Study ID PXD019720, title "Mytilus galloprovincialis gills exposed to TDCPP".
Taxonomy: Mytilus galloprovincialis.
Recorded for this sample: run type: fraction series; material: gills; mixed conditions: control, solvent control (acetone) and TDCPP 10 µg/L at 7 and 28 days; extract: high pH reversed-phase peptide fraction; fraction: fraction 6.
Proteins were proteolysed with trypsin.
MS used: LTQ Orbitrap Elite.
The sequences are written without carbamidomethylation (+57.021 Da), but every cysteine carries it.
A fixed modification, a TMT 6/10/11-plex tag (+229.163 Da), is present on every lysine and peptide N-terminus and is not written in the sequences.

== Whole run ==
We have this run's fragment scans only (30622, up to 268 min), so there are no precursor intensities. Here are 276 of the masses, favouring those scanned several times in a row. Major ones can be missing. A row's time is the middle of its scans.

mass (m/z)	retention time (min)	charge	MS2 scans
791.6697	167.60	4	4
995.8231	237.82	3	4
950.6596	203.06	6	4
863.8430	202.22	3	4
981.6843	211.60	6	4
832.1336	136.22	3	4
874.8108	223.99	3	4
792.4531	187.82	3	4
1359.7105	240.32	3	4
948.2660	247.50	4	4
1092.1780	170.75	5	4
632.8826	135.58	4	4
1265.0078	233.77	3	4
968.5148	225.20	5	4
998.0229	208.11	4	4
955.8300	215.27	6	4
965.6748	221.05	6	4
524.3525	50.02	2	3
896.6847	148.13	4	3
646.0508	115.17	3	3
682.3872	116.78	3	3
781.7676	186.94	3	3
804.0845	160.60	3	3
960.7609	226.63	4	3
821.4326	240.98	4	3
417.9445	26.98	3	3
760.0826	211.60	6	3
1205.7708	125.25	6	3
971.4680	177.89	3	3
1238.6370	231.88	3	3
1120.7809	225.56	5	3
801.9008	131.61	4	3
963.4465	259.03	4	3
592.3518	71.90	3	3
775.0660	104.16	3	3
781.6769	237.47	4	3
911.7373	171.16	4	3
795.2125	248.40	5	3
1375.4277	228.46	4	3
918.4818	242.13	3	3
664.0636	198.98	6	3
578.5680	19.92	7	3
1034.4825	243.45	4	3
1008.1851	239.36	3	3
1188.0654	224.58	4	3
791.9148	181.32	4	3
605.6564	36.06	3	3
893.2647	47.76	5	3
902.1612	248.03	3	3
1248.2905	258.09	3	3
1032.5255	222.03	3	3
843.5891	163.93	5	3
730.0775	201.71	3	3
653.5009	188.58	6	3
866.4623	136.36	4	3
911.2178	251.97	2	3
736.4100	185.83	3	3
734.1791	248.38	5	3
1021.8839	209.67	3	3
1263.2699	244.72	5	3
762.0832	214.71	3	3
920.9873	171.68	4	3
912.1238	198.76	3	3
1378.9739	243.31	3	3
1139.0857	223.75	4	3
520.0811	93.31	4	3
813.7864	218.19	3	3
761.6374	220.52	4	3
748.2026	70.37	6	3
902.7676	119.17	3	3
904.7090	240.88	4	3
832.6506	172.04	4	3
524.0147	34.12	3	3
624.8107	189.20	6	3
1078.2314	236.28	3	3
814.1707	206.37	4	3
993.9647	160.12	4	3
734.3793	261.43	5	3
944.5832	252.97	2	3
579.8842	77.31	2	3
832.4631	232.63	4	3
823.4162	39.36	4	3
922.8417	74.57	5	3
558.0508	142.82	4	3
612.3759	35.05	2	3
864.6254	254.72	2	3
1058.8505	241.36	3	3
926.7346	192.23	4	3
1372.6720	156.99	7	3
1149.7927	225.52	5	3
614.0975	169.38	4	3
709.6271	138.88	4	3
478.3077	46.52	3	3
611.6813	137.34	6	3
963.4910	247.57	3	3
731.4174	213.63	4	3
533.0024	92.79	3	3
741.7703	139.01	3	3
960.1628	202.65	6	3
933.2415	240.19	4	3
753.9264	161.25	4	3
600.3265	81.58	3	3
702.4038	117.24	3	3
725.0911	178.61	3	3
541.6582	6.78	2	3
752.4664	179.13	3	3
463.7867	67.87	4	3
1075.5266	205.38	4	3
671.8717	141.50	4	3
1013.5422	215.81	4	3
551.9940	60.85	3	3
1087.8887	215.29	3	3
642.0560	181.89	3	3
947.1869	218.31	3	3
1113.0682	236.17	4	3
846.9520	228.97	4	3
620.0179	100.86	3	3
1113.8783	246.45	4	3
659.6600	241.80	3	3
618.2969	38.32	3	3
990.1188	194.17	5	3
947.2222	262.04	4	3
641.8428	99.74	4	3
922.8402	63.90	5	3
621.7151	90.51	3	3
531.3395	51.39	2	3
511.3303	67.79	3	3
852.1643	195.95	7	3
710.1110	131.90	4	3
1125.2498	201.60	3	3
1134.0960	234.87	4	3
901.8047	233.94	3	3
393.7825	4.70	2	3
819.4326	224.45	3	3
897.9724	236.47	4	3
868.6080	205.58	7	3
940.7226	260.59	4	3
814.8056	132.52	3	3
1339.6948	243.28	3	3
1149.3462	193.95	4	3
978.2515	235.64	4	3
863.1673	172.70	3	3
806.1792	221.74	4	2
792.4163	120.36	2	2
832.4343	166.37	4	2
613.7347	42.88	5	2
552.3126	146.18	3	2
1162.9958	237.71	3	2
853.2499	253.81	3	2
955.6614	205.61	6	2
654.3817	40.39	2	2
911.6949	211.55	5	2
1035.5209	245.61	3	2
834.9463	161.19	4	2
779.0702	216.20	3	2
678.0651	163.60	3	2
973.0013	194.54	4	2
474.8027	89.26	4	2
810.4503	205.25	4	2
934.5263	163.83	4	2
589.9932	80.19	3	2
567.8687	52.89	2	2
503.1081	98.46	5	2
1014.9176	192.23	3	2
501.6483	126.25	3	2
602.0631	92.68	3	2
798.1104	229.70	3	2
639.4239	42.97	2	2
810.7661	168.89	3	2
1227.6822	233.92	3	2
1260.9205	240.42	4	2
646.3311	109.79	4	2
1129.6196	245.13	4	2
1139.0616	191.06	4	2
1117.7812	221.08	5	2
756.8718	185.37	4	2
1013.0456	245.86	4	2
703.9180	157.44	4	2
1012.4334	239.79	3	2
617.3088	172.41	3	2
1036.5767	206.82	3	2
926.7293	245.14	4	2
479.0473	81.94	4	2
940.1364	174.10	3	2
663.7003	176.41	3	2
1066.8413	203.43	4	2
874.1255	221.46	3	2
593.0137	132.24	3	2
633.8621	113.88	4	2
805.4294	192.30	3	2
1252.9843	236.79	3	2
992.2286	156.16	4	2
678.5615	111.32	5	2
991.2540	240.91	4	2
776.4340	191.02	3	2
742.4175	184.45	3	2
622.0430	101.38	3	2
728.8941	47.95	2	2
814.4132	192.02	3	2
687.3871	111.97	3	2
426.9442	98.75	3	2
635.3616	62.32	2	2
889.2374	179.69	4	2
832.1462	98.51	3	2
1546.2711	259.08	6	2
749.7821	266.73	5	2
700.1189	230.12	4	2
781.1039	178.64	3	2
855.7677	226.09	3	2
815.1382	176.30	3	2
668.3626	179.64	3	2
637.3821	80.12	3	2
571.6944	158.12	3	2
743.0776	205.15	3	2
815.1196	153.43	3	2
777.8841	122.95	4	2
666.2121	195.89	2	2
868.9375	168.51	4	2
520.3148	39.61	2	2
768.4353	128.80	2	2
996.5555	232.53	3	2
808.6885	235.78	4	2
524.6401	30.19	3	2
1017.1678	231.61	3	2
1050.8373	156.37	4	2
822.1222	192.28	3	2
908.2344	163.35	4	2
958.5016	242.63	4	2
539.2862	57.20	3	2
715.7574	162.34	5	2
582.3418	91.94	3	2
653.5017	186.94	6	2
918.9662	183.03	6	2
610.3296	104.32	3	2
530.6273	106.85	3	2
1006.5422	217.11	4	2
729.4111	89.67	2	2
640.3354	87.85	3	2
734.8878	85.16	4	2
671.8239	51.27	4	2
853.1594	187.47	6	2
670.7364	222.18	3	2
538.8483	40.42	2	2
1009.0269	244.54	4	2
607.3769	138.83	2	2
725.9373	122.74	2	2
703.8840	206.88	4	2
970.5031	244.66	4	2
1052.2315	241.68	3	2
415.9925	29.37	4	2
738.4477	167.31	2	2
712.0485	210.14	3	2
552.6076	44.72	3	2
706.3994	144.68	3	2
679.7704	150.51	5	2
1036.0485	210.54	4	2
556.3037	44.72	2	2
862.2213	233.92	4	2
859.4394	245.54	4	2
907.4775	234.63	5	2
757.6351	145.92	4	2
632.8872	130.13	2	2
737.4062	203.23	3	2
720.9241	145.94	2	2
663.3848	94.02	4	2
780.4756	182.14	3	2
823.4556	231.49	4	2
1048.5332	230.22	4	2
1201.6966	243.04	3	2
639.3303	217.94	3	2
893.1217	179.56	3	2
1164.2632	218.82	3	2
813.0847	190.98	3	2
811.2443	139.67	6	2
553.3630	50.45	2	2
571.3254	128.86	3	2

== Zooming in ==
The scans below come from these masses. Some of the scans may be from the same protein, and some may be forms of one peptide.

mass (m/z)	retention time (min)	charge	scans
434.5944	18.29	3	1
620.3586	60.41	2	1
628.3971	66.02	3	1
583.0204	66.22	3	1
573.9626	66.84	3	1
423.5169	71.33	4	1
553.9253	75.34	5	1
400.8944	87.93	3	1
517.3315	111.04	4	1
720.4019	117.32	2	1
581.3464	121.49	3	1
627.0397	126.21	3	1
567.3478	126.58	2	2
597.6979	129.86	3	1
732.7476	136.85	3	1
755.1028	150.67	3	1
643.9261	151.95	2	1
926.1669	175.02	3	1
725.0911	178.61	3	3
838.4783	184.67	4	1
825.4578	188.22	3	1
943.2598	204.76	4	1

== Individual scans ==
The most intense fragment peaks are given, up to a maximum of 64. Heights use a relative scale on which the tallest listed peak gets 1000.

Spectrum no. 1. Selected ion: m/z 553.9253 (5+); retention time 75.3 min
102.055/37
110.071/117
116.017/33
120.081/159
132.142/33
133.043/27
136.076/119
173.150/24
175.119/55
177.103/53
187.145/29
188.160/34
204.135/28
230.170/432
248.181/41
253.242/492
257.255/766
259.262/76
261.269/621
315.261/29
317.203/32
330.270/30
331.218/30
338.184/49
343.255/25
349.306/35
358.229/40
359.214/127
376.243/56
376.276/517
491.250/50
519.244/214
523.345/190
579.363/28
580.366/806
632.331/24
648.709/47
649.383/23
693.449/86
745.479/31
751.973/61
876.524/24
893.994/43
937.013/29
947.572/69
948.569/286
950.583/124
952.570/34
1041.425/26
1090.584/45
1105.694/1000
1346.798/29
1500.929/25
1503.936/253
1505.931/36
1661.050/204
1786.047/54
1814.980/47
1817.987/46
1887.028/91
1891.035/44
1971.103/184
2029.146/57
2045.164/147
Peak annotations: 376.276 [y1 +K], 523.345 [y2 +F], 580.366 [y3 +G], 693.449 [y4 +I], 1786.047 [b9], 102.055 [immonium E], 120.081 [immonium F], 230.170 [cleaved tag]
Peptide call: KRPTENEKDGETIGFK
Confidence: 0.90
Protein: Erythrocyte membrane protein band 4.1 (MGAL_10B088101, A0A8B6FT17)

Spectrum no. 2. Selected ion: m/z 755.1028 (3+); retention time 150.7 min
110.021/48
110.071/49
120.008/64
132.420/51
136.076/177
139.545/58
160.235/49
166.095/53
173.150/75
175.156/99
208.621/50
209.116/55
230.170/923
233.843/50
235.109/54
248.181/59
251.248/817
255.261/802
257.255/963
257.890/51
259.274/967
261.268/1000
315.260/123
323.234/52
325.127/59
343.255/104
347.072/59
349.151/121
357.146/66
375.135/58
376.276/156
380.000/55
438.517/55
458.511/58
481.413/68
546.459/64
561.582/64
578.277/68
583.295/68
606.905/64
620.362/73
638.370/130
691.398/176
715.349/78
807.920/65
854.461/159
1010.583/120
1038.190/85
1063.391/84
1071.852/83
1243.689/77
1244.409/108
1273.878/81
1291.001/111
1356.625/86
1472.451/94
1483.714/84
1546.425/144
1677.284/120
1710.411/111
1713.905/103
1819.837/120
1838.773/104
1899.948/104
Peak annotations: 376.276 [y1 +K], 638.370 [y3 +FD], 343.255 [b1 +L], 620.362 [b3 +YN], 691.398 [b4 +A], 854.461 [b5 +Y], 315.260 [a1], 136.076 [immonium Y], 230.170 [cleaved tag]
Peptide call: LYNAYIEATKFDK
Confidence: 0.80
Protein: DUF5580 domain-containing protein (MGAL_10B053419, A0A8B6D7Z3), if the peptide is right

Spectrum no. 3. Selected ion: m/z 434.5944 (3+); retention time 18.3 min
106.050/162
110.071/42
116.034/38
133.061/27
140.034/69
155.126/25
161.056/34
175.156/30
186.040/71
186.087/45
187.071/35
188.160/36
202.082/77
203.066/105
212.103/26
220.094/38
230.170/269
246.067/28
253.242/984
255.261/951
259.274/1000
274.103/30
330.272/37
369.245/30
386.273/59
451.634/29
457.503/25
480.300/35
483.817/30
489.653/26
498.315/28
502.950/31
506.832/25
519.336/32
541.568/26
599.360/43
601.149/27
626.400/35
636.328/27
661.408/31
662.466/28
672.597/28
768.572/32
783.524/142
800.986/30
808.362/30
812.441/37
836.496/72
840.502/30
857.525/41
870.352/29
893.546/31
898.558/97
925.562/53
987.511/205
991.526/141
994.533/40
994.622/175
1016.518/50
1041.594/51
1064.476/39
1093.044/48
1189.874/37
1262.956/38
Peak annotations: 106.050 [y1 +S], 220.094 [y2 +N], 386.273 [b1 +R], 202.082 [y2-H2O], 203.066 [y2-NH3], 274.103 [y3-NH3], 783.524 [b3-NH3], 994.622 [b5-NH3], 230.170 [cleaved tag]
Peptide call: RKGPNANS
Confidence: 0.50
Protein: Small subunit ribosomal protein S30e (MGAL_10B085061, A0A8B6DMY7), if the peptide is right

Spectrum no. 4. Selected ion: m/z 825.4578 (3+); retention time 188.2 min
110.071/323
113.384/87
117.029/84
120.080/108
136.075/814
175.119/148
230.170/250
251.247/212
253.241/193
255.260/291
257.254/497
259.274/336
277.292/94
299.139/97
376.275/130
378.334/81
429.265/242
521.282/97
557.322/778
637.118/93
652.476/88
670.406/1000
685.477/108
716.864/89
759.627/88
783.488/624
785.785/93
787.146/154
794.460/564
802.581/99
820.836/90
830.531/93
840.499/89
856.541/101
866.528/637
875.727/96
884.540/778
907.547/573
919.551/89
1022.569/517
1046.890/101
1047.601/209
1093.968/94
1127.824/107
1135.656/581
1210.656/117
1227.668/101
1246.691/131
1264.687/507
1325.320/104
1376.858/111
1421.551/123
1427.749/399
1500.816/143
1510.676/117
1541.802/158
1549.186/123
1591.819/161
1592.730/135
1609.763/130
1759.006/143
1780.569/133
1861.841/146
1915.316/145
Peak annotations: 175.119 [y1 +R], 794.460 [y7], 907.547 [y8 +L], 1022.569 [y9 +D], 1135.656 [y10 +L], 1264.687 [y11 +E], 1427.749 [y12 +Y], 429.265 [b2 +AQ], 557.322 [b3 +Q], 670.406 [b4 +L], 783.488 [b5 +L], 884.540 [b6 +T], 1047.601 [b7 +Y], 1210.656 [b8 +Y], 1246.691 [y11-H2O], 866.528 [b6-H2O], 856.541 [a6], 110.071 [immonium H], 136.075 [immonium Y], 230.170 [cleaved tag]
Peptide call: AQQLLTYYELDLGLNHVVR
Confidence: 0.99
Protein: Splicing factor 3B subunit 3 (MGAL_10B030098, A0A8B6HHU2)

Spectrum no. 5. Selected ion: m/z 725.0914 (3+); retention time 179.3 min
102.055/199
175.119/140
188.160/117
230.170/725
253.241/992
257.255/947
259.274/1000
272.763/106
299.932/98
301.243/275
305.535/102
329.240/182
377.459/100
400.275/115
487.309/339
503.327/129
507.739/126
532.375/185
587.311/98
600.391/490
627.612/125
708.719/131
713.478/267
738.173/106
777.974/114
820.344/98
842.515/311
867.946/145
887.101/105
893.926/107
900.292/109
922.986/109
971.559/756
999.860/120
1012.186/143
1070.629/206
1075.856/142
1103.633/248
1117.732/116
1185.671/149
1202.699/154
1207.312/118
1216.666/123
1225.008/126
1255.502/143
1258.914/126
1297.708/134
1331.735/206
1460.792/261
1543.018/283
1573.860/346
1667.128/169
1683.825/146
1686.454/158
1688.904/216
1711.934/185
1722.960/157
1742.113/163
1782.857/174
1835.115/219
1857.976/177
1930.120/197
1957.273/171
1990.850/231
Peak annotations: 175.119 [y1 +R], 532.375 [y2 +K], 1103.633 [y7], 1202.699 [y8 +V], 1331.735 [y9 +E], 1460.792 [y10 +E], 1573.860 [y11 +L], 329.240 [b1 +V], 400.275 [b2 +A], 487.309 [b3 +S], 600.391 [b4 +I], 713.478 [b5 +L], 842.515 [b6 +E], 971.559 [b7 +E], 1070.629 [b8 +V], 1185.671 [y8-NH3], 301.243 [a1], 102.055 [immonium E], 230.170 [cleaved tag]
Peptide call: VASILEEVQSLQDKR
Confidence: 0.99
Protein: Dolichyl-diphosphooligosaccharide--protein glycosyltransferase subunit 1 (MGAL_10B066712, A0A8B6DCU4)

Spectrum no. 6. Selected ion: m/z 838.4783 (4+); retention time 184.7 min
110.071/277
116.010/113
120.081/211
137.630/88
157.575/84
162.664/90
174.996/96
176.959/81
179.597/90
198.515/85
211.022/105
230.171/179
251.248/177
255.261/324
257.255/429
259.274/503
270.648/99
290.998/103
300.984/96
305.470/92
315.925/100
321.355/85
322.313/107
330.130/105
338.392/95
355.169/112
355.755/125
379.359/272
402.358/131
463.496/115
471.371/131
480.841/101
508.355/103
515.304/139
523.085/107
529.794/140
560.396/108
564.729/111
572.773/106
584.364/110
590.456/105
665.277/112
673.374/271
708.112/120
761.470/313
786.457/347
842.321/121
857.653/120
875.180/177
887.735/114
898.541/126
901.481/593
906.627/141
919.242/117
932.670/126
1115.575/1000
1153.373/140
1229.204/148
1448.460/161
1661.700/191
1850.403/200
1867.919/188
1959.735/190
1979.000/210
Peak annotations: 560.396 [y3 +LAK], 761.470 [y6 +SGG], 898.541 [y7 +H], 515.304 [b3 +GDI], 673.374 [b5 +TG], 786.457 [b6 +L], 901.481 [b7 +D], 1115.575 [b9 +VD], 330.130 [DVD internal], 110.071 [immonium H], 230.171 [cleaved tag]
Peptide call: GDITGLDVDVIVNAANKDLAHSGGLAK
Confidence: 0.90
Protein: Poly [ADP-ribose] polymerase (MGAL_10B017443, A0A8B6C640)

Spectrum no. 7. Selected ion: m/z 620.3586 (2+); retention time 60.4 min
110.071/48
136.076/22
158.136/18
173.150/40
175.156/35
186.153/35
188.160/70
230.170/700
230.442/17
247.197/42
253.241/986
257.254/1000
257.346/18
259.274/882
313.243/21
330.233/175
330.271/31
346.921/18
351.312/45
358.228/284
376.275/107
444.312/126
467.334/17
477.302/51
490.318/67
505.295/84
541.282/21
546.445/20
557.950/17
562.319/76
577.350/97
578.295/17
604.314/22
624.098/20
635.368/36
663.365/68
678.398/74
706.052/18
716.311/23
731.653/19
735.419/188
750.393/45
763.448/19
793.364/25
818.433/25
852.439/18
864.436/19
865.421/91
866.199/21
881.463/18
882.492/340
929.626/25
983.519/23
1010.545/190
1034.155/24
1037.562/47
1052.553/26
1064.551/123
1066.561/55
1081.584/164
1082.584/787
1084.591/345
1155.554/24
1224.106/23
Peak annotations: 376.275 [y1 +K], 490.318 [y2 +N], 577.350 [y3 +S], 678.398 [y4 +T], 735.419 [y5 +G], 882.492 [y6 +F], 358.228 [b1 +Q], 505.295 [b2 +F], 562.319 [b3 +G], 663.365 [b4 +T], 750.393 [b5 +S], 864.436 [b6 +N], 330.233 [a1], 477.302 [a2], 635.368 [a4], 230.170 [cleaved tag]
Peptide call: QFGTSNK
Confidence: 0.99
Protein: 3'-phosphoadenosine 5'-phosphosulfate synthase (MGAL_10B045883, A0A8B6E9E5)

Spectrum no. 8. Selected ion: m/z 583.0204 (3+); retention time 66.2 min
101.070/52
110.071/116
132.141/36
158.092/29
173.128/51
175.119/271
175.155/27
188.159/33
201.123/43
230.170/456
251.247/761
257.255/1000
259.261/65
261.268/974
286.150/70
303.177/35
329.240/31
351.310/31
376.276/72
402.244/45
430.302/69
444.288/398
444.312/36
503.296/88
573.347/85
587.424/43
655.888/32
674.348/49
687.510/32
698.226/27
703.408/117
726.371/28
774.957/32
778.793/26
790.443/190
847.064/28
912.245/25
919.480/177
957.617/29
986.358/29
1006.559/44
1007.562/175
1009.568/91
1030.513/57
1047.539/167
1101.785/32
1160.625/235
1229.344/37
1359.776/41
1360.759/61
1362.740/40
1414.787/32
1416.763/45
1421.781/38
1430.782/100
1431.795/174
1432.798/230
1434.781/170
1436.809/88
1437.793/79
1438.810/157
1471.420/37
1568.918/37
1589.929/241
Peak annotations: 175.119 [y1 +R], 303.177 [y2 +Q], 402.244 [y3 +V], 503.296 [y4 +T], 703.408 [y6 +TV], 790.443 [y7 +S], 919.480 [y8 +E], 1047.539 [y9 +Q], 1160.625 [y10 +L], 587.424 [b1 +K], 957.617 [b4 +LQE], 573.347 [b6++ +ST], 158.092 [y1-NH3], 286.150 [y2-NH3], 1030.513 [y9-NH3], 101.070 [immonium Q], 230.170 [cleaved tag]
Peptide call: KLQESTVTVQR
Confidence: 0.99
Protein: non-specific serine/threonine protein kinase (MGAL_10B050587, A0A8B6BV93)

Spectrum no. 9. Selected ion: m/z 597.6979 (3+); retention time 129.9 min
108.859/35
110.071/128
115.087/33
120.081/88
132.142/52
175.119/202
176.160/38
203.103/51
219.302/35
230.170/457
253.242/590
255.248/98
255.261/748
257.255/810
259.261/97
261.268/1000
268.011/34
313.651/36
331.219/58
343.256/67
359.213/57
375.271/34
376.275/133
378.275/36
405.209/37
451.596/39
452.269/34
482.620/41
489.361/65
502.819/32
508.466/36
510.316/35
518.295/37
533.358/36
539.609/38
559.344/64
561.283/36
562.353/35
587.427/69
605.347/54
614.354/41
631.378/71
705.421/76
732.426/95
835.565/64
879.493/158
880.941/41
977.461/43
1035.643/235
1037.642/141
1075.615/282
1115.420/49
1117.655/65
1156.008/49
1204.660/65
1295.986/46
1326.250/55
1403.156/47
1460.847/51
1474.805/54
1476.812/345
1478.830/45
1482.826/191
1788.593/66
Peak annotations: 175.119 [y1 +R], 405.209 [y3 +TE], 518.295 [y4 +I], 631.378 [y5 +L], 732.426 [y6 +T], 879.493 [y7 +F], 1075.615 [y9 +PV], 359.213 [y9+++], 1204.660 [y10 +E], 587.427 [b1 +K], 614.354 [y5-NH3], 120.081 [immonium F], 230.170 [cleaved tag]
Peptide call: KEPVFTLITER
Confidence: 0.90
Protein: Double-stranded RNA-binding protein Staufen (MGAL_10B023572, A0A8B6F9X6)

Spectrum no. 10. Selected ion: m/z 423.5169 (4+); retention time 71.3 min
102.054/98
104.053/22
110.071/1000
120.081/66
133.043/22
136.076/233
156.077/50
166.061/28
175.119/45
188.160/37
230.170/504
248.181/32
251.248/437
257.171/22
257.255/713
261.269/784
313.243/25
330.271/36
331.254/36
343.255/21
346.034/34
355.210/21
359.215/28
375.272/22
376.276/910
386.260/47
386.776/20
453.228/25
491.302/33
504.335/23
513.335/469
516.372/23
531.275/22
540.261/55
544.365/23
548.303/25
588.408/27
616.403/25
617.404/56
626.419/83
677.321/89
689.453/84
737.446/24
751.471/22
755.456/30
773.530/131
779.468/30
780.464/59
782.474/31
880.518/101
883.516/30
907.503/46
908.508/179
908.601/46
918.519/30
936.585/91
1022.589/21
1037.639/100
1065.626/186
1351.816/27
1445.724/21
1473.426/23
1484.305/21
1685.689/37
Peak annotations: 376.276 [y1 +K], 513.335 [y2 +H], 257.171 [y2++], 626.419 [y3 +L], 755.456 [y4 +E], 918.519 [y5 +Y], 773.530 [b3 +SKV], 936.585 [b4 +Y], 1065.626 [b5 +E], 737.446 [y4-H2O], 908.601 [a4], 1037.639 [a5], 102.054 [immonium E], 110.071 [immonium H], 136.076 [immonium Y], 230.170 [cleaved tag]
Peptide call: SKVYELHK
Confidence: 0.99
Protein: Erythrocyte membrane protein band 4.1 (MGAL_10B088101, A0A8B6FT17)

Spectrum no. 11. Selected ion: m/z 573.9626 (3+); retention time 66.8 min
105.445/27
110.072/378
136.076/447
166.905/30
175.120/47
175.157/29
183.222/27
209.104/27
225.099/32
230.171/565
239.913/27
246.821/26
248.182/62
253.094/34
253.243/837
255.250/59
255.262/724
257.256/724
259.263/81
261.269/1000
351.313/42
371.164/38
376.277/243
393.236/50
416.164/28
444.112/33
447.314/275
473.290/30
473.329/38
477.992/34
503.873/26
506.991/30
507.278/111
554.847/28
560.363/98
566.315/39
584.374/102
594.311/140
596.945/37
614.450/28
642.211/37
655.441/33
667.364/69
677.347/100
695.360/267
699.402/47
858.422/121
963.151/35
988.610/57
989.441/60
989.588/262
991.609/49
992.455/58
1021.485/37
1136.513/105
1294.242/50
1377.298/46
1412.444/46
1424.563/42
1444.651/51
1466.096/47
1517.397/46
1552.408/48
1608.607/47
Peak annotations: 376.277 [y1 +K], 447.314 [y2 +A], 584.374 [y3 +H], 699.402 [y4 +D], 393.236 [b1 +Y], 507.278 [b2 +N], 594.311 [b3 +S], 695.360 [b4 +T], 858.422 [b5 +Y], 1021.485 [b6 +Y], 1136.513 [b7 +D], 677.347 [b4-H2O], 566.315 [a3], 667.364 [a4], 110.072 [immonium H], 136.076 [immonium Y], 230.171 [cleaved tag]
Peptide call: YNSTYYDHAK
Confidence: 0.99
Protein: Uncharacterized protein (MGAL_10B047309, A0A8B6F7G1)

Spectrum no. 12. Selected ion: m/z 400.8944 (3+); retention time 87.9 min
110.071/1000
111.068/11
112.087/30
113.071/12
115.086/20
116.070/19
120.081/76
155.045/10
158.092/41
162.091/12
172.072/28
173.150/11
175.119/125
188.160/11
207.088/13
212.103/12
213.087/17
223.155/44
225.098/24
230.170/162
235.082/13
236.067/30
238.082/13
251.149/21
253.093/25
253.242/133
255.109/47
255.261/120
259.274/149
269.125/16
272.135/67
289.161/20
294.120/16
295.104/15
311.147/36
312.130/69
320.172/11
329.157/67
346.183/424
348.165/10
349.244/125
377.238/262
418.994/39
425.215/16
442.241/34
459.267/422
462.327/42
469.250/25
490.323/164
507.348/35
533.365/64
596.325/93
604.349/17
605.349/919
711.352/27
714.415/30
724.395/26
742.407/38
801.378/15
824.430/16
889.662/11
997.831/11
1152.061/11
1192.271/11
Peak annotations: 175.119 [y1 +R], 289.161 [y2 +N], 346.183 [y3 +G], 459.267 [y4 +L], 596.325 [y5 +H], 711.352 [y6 +D], 824.430 [y7 +L], 377.238 [b1 +F], 490.323 [b2 +L], 605.349 [b3 +D], 742.407 [b4 +H], 158.092 [y1-NH3], 272.135 [y2-NH3], 329.157 [y3-NH3], 442.241 [y4-NH3], 724.395 [b4-H2O], 349.244 [a1], 462.327 [a2], 714.415 [a4], 172.072 [GN internal], 223.155 [HL-CO internal], 225.098 [DH-CO internal], 251.149 [HL internal], 253.093 [DH internal], 110.071 [immonium H], 112.087 [immonium R-NH3], 120.081 [immonium F], 230.170 [cleaved tag]
Peptide call: FLDHLGNR
Confidence: 0.99
Protein: DUF5580 domain-containing protein (MGAL_10B053419, A0A8B6D7Z3)

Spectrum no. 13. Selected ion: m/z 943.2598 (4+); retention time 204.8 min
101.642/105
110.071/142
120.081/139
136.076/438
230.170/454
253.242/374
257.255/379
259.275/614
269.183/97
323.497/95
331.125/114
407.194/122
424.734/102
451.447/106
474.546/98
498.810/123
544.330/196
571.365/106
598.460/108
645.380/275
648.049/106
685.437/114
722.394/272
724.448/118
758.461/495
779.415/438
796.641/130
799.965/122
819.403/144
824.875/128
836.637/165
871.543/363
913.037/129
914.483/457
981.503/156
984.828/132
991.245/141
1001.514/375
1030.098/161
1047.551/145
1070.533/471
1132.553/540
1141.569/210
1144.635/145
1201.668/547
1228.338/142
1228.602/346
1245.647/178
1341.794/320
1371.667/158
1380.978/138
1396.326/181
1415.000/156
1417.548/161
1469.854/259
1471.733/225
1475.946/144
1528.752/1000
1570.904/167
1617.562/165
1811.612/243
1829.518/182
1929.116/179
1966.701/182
Peak annotations: 685.437 [y6], 1341.794 [y10], 1469.854 [y12 +GA], 1570.904 [y13 +T], 722.394 [b4], 779.415 [b5 +G], 1070.533 [b7 +YQ], 1141.569 [b8 +A], 1228.602 [b9 +S], 120.081 [immonium F], 136.076 [immonium Y], 230.170 [cleaved tag]
Peptide call: SYIEGYQASQADAVVFAGLTGAPSKDLVNALR
Confidence: 0.90
Protein: Elongation factor 1-beta (MGAL_10B089654, A0A8B6H785)

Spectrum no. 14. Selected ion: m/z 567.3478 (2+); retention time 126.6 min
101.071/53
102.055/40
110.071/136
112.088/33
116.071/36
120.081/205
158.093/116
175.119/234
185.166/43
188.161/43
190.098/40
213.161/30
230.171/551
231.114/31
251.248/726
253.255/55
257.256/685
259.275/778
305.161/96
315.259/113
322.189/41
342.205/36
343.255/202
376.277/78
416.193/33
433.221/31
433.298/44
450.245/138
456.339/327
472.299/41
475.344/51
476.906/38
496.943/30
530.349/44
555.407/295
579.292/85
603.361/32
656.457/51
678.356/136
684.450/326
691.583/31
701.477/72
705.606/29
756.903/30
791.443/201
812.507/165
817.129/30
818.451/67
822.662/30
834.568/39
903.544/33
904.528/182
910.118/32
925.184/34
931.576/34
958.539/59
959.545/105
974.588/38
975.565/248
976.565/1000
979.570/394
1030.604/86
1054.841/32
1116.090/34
Peak annotations: 175.119 [y1 +R], 322.189 [y2 +F], 450.245 [y3 +Q], 579.292 [y4 +E], 678.356 [y5 +V], 791.443 [y6 +L], 343.255 [b1 +L], 456.339 [b2 +L], 555.407 [b3 +V], 684.450 [b4 +E], 812.507 [b5 +Q], 158.093 [y1-NH3], 305.161 [y2-NH3], 433.221 [y3-NH3], 315.259 [a1], 656.457 [a4], 342.205 [LVE internal], 101.071 [immonium Q], 102.055 [immonium E], 112.088 [immonium R-NH3], 120.081 [immonium F], 230.171 [cleaved tag]
Peptide call: LLVEQFR
Confidence: 0.99
Protein: histone deacetylase (MGAL_10B012764, A0A8B6HI70)

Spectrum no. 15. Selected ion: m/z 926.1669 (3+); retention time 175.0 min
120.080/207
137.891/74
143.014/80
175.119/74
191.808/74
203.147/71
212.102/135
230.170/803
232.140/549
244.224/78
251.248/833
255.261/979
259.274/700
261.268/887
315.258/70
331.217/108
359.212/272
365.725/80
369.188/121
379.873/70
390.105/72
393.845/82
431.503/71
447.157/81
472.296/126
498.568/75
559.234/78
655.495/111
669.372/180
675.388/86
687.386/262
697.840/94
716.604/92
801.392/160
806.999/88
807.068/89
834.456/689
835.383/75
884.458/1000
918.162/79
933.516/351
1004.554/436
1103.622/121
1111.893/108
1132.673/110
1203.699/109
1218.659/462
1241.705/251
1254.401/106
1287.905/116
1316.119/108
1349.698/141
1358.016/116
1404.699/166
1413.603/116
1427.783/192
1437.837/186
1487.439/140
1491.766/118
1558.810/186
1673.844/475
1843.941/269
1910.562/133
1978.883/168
Peak annotations: 175.119 [y1 +R], 232.140 [y2 +G], 884.458 [y8], 1241.705 [y9 +K], 1427.783 [y10 +W], 1558.810 [y11 +M], 1673.844 [y12 +D], 1843.941 [y14 +AV], 359.212 [b1 +E], 472.296 [b2 +L], 687.386 [b5 +GGT], 834.456 [b6 +F], 933.516 [b7 +V], 1004.554 [b8 +A], 1103.622 [b9 +V], 1218.659 [b10 +D], 1349.698 [b11 +M], 669.372 [b5-H2O], 331.217 [a1], 212.102 [PN internal], 675.388 [MWK internal], 120.080 [immonium F], 230.170 [cleaved tag]
Peptide call: ELGGTFVAVDMWKPNVQVDGR
Confidence: 0.99
Protein: DJ-1/PfpI domain-containing protein (MGAL_10B009790, A0A8B6DHR2)

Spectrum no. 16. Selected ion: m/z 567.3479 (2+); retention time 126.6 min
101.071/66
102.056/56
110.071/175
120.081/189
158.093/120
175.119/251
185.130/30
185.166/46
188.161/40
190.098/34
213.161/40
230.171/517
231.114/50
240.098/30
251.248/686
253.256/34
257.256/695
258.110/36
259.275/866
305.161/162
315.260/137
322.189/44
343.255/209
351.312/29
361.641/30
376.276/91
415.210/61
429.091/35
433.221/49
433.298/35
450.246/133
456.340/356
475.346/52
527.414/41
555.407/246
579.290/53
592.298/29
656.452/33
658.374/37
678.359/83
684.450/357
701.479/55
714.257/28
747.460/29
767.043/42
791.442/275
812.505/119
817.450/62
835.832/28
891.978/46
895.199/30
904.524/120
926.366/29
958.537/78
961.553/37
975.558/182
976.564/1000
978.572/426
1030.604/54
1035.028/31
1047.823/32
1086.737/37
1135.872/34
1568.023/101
Same precursor as scan 14 and at about the same time. Shared peaks include scan 14's b4, b5, y1, y2, y3, y4, y5 and y6.
Peak annotations: 175.119 [y1 +R], 322.189 [y2 +F], 450.246 [y3 +Q], 579.290 [y4 +E], 678.359 [y5 +V], 791.442 [y6 +L], 343.255 [b1 +L], 456.340 [b2 +L], 555.407 [b3 +V], 684.450 [b4 +E], 812.505 [b5 +Q], 158.093 [y1-NH3], 305.161 [y2-NH3], 433.221 [y3-NH3], 315.260 [a1], 527.414 [a3], 656.452 [a4], 101.071 [immonium Q], 102.056 [immonium E], 120.081 [immonium F], 230.171 [cleaved tag]
Peptide call: LLVEQFR
Confidence: 0.99
Protein: histone deacetylase (MGAL_10B012764, A0A8B6HI70)

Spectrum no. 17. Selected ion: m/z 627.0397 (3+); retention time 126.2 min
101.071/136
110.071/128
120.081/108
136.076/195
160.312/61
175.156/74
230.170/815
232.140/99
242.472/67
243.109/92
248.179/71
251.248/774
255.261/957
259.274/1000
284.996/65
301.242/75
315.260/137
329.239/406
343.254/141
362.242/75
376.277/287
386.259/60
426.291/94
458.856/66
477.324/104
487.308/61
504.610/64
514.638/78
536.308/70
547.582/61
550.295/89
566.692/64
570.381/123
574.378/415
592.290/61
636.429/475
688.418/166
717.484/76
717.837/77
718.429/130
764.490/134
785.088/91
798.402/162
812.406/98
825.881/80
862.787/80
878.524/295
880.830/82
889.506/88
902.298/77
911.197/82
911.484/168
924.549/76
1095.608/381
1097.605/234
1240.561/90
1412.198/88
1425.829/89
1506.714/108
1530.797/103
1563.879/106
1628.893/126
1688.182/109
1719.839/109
Peak annotations: 376.277 [y1 +K], 477.324 [y2 +T], 574.378 [y3 +P], 688.418 [y4 +N], 329.239 [b1 +V], 426.291 [b2 +P], 636.429 [b4 +PI], 764.490 [b5 +Q], 878.524 [b6 +N], 1097.605 [y8-H2O], 301.242 [a1], 550.295 [PPIQN internal], 101.071 [immonium Q], 230.170 [cleaved tag]
Peptide call: VPPIQNIAENPTK
Confidence: 0.99
Protein: DUF5580 domain-containing protein (MGAL_10B053419, A0A8B6D7Z3)

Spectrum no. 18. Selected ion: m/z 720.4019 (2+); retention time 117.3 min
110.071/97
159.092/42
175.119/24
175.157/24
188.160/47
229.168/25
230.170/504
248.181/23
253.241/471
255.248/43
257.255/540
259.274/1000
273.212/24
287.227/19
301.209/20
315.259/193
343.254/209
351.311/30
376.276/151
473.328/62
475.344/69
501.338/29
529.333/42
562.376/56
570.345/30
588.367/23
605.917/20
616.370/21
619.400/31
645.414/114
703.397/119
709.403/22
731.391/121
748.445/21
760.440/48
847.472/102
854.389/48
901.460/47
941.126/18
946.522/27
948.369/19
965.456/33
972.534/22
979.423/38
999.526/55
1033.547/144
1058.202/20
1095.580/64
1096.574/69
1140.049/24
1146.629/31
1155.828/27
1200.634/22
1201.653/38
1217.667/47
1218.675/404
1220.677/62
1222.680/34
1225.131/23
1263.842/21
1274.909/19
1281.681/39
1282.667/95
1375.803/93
Peak annotations: 376.276 [y1 +K], 475.344 [y2 +V], 562.376 [y3 +S], 343.254 [b1 +L], 529.333 [b2 +W], 616.370 [b3 +S], 731.391 [b4 +D], 965.456 [b6 +M(+15.99)S], 645.414 [y4-CH4SO], 760.440 [y5-CH4SO], 847.472 [y6-CH4SO], 1033.547 [y7-CH4SO], 901.460 [b6-CH4SO], 315.259 [a1], 501.338 [a2], 588.367 [a3], 703.397 [a4], 159.092 [immonium W], 230.170 [cleaved tag]
Peptide call: LWSDM(+15.99)SVK
Confidence: 0.99
Protein: Beta-hexosaminidase (MGAL_10B046843, A0A8B6FAD1)

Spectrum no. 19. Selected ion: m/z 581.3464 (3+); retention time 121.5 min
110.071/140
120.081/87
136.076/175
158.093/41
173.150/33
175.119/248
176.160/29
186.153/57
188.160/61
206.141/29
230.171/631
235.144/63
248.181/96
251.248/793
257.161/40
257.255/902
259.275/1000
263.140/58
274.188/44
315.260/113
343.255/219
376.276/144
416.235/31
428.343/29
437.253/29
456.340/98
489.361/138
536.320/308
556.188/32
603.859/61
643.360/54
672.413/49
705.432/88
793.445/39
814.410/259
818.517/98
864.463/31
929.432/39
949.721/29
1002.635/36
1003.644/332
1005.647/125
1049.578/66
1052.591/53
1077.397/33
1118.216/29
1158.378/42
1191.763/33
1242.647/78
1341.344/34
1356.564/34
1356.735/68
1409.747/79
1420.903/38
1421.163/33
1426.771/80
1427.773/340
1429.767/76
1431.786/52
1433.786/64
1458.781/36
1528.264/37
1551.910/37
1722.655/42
Peak annotations: 175.119 [y1 +R], 274.188 [y2 +V], 437.253 [y3 +Y], 536.320 [y4 +V], 814.410 [y6 +YD], 929.432 [y7 +D], 343.255 [b1 +I], 456.340 [b2 +I], 603.859 [b6++], 158.093 [y1-NH3], 257.161 [y2-NH3], 315.260 [a1], 428.343 [a2], 136.076 [immonium Y], 230.171 [cleaved tag]
Peptide call: IIKDYDVYVR
Confidence: 0.99
Protein: choline-phosphate cytidylyltransferase (MGAL_10B026446, A0A8B6HI88)

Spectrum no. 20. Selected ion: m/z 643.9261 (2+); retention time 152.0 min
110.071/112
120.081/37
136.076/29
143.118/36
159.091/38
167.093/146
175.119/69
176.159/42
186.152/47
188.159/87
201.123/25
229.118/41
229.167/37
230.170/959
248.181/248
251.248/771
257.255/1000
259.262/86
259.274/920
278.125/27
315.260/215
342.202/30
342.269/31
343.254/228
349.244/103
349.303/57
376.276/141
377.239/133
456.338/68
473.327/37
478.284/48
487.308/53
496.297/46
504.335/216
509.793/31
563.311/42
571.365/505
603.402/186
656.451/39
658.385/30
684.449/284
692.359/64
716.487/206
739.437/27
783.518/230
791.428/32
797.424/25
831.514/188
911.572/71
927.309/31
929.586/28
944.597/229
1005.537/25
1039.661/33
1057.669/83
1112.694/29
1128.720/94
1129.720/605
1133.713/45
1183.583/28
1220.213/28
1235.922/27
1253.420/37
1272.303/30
Peak annotations: 376.276 [y1 +K], 504.335 [y2 +Q], 603.402 [y3 +V], 716.487 [y4 +L], 831.514 [y5 +D], 944.597 [y6 +L], 343.254 [b1 +I], 456.338 [b2 +L], 571.365 [b3 +D], 684.449 [b4 +L], 783.518 [b5 +V], 911.572 [b6 +Q], 487.308 [y2-NH3], 315.260 [a1], 656.451 [a4], 342.202 [LDL internal], 230.170 [cleaved tag]
Peptide call: ILDLVQK
Confidence: 0.95
Protein: Hexosyltransferase (MGAL_10B061145, A0A8B6H139)

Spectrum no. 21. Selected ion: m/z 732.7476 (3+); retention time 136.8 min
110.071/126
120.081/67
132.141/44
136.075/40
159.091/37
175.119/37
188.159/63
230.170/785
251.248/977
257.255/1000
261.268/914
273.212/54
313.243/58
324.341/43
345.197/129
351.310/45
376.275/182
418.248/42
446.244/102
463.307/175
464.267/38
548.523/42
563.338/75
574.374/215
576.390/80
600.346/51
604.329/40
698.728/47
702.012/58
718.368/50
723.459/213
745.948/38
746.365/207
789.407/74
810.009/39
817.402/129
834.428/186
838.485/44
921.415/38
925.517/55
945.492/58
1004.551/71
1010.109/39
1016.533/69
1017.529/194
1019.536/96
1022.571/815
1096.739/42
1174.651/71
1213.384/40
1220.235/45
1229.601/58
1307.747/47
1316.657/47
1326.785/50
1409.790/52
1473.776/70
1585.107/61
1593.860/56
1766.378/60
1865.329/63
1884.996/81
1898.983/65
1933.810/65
Peak annotations: 376.275 [y1 +K], 463.307 [y2 +S], 576.390 [y3 +L], 723.459 [y4 +F], 838.485 [y5 +D], 925.517 [y6 +S], 1022.571 [y7 +P], 345.197 [b1 +D], 446.244 [b2 +T], 746.365 [b4 +WN], 817.402 [b5 +A], 1174.651 [b6 +K], 1473.776 [b9 +PSD], 1004.551 [y7-H2O], 418.248 [a2], 604.329 [a3], 718.368 [a4], 789.407 [a5], 120.081 [immonium F], 159.091 [immonium W], 230.170 [cleaved tag]
Peptide call: DTWNAKPSDFLSK
Confidence: 0.99
Protein: NADH dehydrogenase [ubiquinone] 1 alpha subcomplex subunit 6 (MGAL_10B010679, A0A8B6BYB8)

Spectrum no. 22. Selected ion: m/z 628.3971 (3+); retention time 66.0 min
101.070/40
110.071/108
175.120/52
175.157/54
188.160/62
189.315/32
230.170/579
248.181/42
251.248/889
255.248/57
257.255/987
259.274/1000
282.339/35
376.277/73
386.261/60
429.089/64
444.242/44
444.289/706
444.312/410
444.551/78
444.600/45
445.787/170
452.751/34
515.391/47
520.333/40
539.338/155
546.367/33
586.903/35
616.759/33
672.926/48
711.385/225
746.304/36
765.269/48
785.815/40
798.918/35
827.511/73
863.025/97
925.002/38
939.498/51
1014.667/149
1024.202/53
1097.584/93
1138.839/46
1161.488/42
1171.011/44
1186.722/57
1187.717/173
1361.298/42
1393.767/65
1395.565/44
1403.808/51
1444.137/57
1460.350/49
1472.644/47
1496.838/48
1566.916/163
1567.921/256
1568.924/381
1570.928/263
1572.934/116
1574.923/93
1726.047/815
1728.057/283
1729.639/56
Peak annotations: 376.277 [y1 +K], 539.338 [y2 +Y], 711.385 [y4 +GD], 939.498 [y6 +ID], 586.903 [b4++], 672.926 [b6++ +GD], 230.170 [cleaved tag]
Peptide call: KKIDGDYK
Confidence: 0.90
Protein: Dolichyl-diphosphooligosaccharide--protein glycosyltransferase subunit 1 (MGAL_10B066712, A0A8B6DCU4)

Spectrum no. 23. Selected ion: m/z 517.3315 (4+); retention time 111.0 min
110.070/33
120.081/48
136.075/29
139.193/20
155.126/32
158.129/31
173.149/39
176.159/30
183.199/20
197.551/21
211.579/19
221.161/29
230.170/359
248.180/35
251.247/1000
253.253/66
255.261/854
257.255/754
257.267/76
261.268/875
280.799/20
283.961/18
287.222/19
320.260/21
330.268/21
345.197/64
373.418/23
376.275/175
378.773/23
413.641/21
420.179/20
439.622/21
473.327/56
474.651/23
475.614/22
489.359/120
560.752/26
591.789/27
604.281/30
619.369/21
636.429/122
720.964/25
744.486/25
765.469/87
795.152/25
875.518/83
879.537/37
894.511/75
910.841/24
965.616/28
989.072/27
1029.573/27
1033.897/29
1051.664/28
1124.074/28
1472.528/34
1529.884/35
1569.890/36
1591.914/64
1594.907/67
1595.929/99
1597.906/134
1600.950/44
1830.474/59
Peak annotations: 376.275 [y1 +K], 489.359 [y2 +L], 636.429 [y3 +F], 765.469 [y4 +E], 894.511 [y5 +E], 345.197 [b1 +D], 120.081 [immonium F], 230.170 [cleaved tag]
Peptide call: DKLKEEFLK
Confidence: 0.90
Protein: NADH dehydrogenase [ubiquinone] 1 alpha subcomplex subunit 6 (MGAL_10B010679, A0A8B6BYB8)

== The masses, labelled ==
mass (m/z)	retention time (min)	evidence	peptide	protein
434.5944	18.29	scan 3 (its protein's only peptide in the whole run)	RKGPNANS (only a guess)	Small subunit ribosomal protein S30e (A0A8B6DMY7), if the peptide is right (rests on one peptide)
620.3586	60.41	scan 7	QFGTSNK	3'-phosphoadenosine 5'-phosphosulfate synthase (A0A8B6E9E5)
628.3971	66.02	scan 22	KKIDGDYK	Dolichyl-diphosphooligosaccharide--protein glycosyltransferase subunit 1 (A0A8B6DCU4)
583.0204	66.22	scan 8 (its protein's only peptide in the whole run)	KLQESTVTVQR	non-specific serine/threonine protein kinase (A0A8B6BV93) (rests on one peptide)
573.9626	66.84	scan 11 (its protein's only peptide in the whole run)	YNSTYYDHAK	Uncharacterized protein (A0A8B6F7G1) (rests on one peptide)
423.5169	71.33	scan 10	SKVYELHK	Erythrocyte membrane protein band 4.1 (A0A8B6FT17)
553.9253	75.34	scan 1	KRPTENEKDGETIGFK	Erythrocyte membrane protein band 4.1 (A0A8B6FT17)
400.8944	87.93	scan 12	FLDHLGNR	DUF5580 domain-containing protein (A0A8B6D7Z3)
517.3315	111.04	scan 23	DKLKEEFLK	NADH dehydrogenase [ubiquinone] 1 alpha subcomplex subunit 6 (A0A8B6BYB8)
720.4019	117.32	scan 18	LWSDM(+15.99)SVK	Beta-hexosaminidase (A0A8B6FAD1)
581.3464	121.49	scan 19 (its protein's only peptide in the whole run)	IIKDYDVYVR	choline-phosphate cytidylyltransferase (A0A8B6HI88) (rests on one peptide)
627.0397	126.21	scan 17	VPPIQNIAENPTK	DUF5580 domain-containing protein (A0A8B6D7Z3)
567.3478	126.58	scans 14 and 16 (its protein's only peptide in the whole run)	LLVEQFR	histone deacetylase (A0A8B6HI70) (rests on one peptide)
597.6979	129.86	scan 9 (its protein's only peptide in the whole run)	KEPVFTLITER	Double-stranded RNA-binding protein Staufen (A0A8B6F9X6) (rests on one peptide)
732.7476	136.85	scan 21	DTWNAKPSDFLSK	NADH dehydrogenase [ubiquinone] 1 alpha subcomplex subunit 6 (A0A8B6BYB8)
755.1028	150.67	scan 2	LYNAYIEATKFDK (uncertain)	DUF5580 domain-containing protein (A0A8B6D7Z3), if the peptide is right
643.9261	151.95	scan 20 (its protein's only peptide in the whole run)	ILDLVQK	Hexosyltransferase (A0A8B6H139) (rests on one peptide)
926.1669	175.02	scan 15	ELGGTFVAVDMWKPNVQVDGR	DJ-1/PfpI domain-containing protein (A0A8B6DHR2)
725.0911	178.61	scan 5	VASILEEVQSLQDKR	Dolichyl-diphosphooligosaccharide--protein glycosyltransferase subunit 1 (A0A8B6DCU4)
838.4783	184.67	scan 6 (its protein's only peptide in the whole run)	GDITGLDVDVIVNAANKDLAHSGGLAK	Poly [ADP-ribose] polymerase (A0A8B6C640) (rests on one peptide)
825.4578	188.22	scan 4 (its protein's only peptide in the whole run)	AQQLLTYYELDLGLNHVVR	Splicing factor 3B subunit 3 (A0A8B6HHU2) (rests on one peptide)
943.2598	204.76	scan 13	SYIEGYQASQADAVVFAGLTGAPSKDLVNALR	Elongation factor 1-beta (A0A8B6H785)

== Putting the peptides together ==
- Scans 1 and 10: 2 peptides of Erythrocyte membrane protein band 4.1 (MGAL_10B088101, A0A8B6FT17). These scans cover residues 351-358 and 437-452 of its 1012 residues.
- Scans 5 and 22: 2 peptides of Dolichyl-diphosphooligosaccharide--protein glycosyltransferase subunit 1 (MGAL_10B066712, A0A8B6DCU4). These scans cover residues 171-185 and 213-220 of its 303 residues.
- Scans 12 and 17: 2 peptides of DUF5580 domain-containing protein (MGAL_10B053419, A0A8B6D7Z3). These scans cover residues 91-103 and 711-718 of its 724 residues. Scan 2 may belong here too.
- Scans 21 and 23: 2 peptides of NADH dehydrogenase [ubiquinone] 1 alpha subcomplex subunit 6 (MGAL_10B010679, A0A8B6BYB8). These scans cover residues 297-305 and 345-357 of its 363 residues.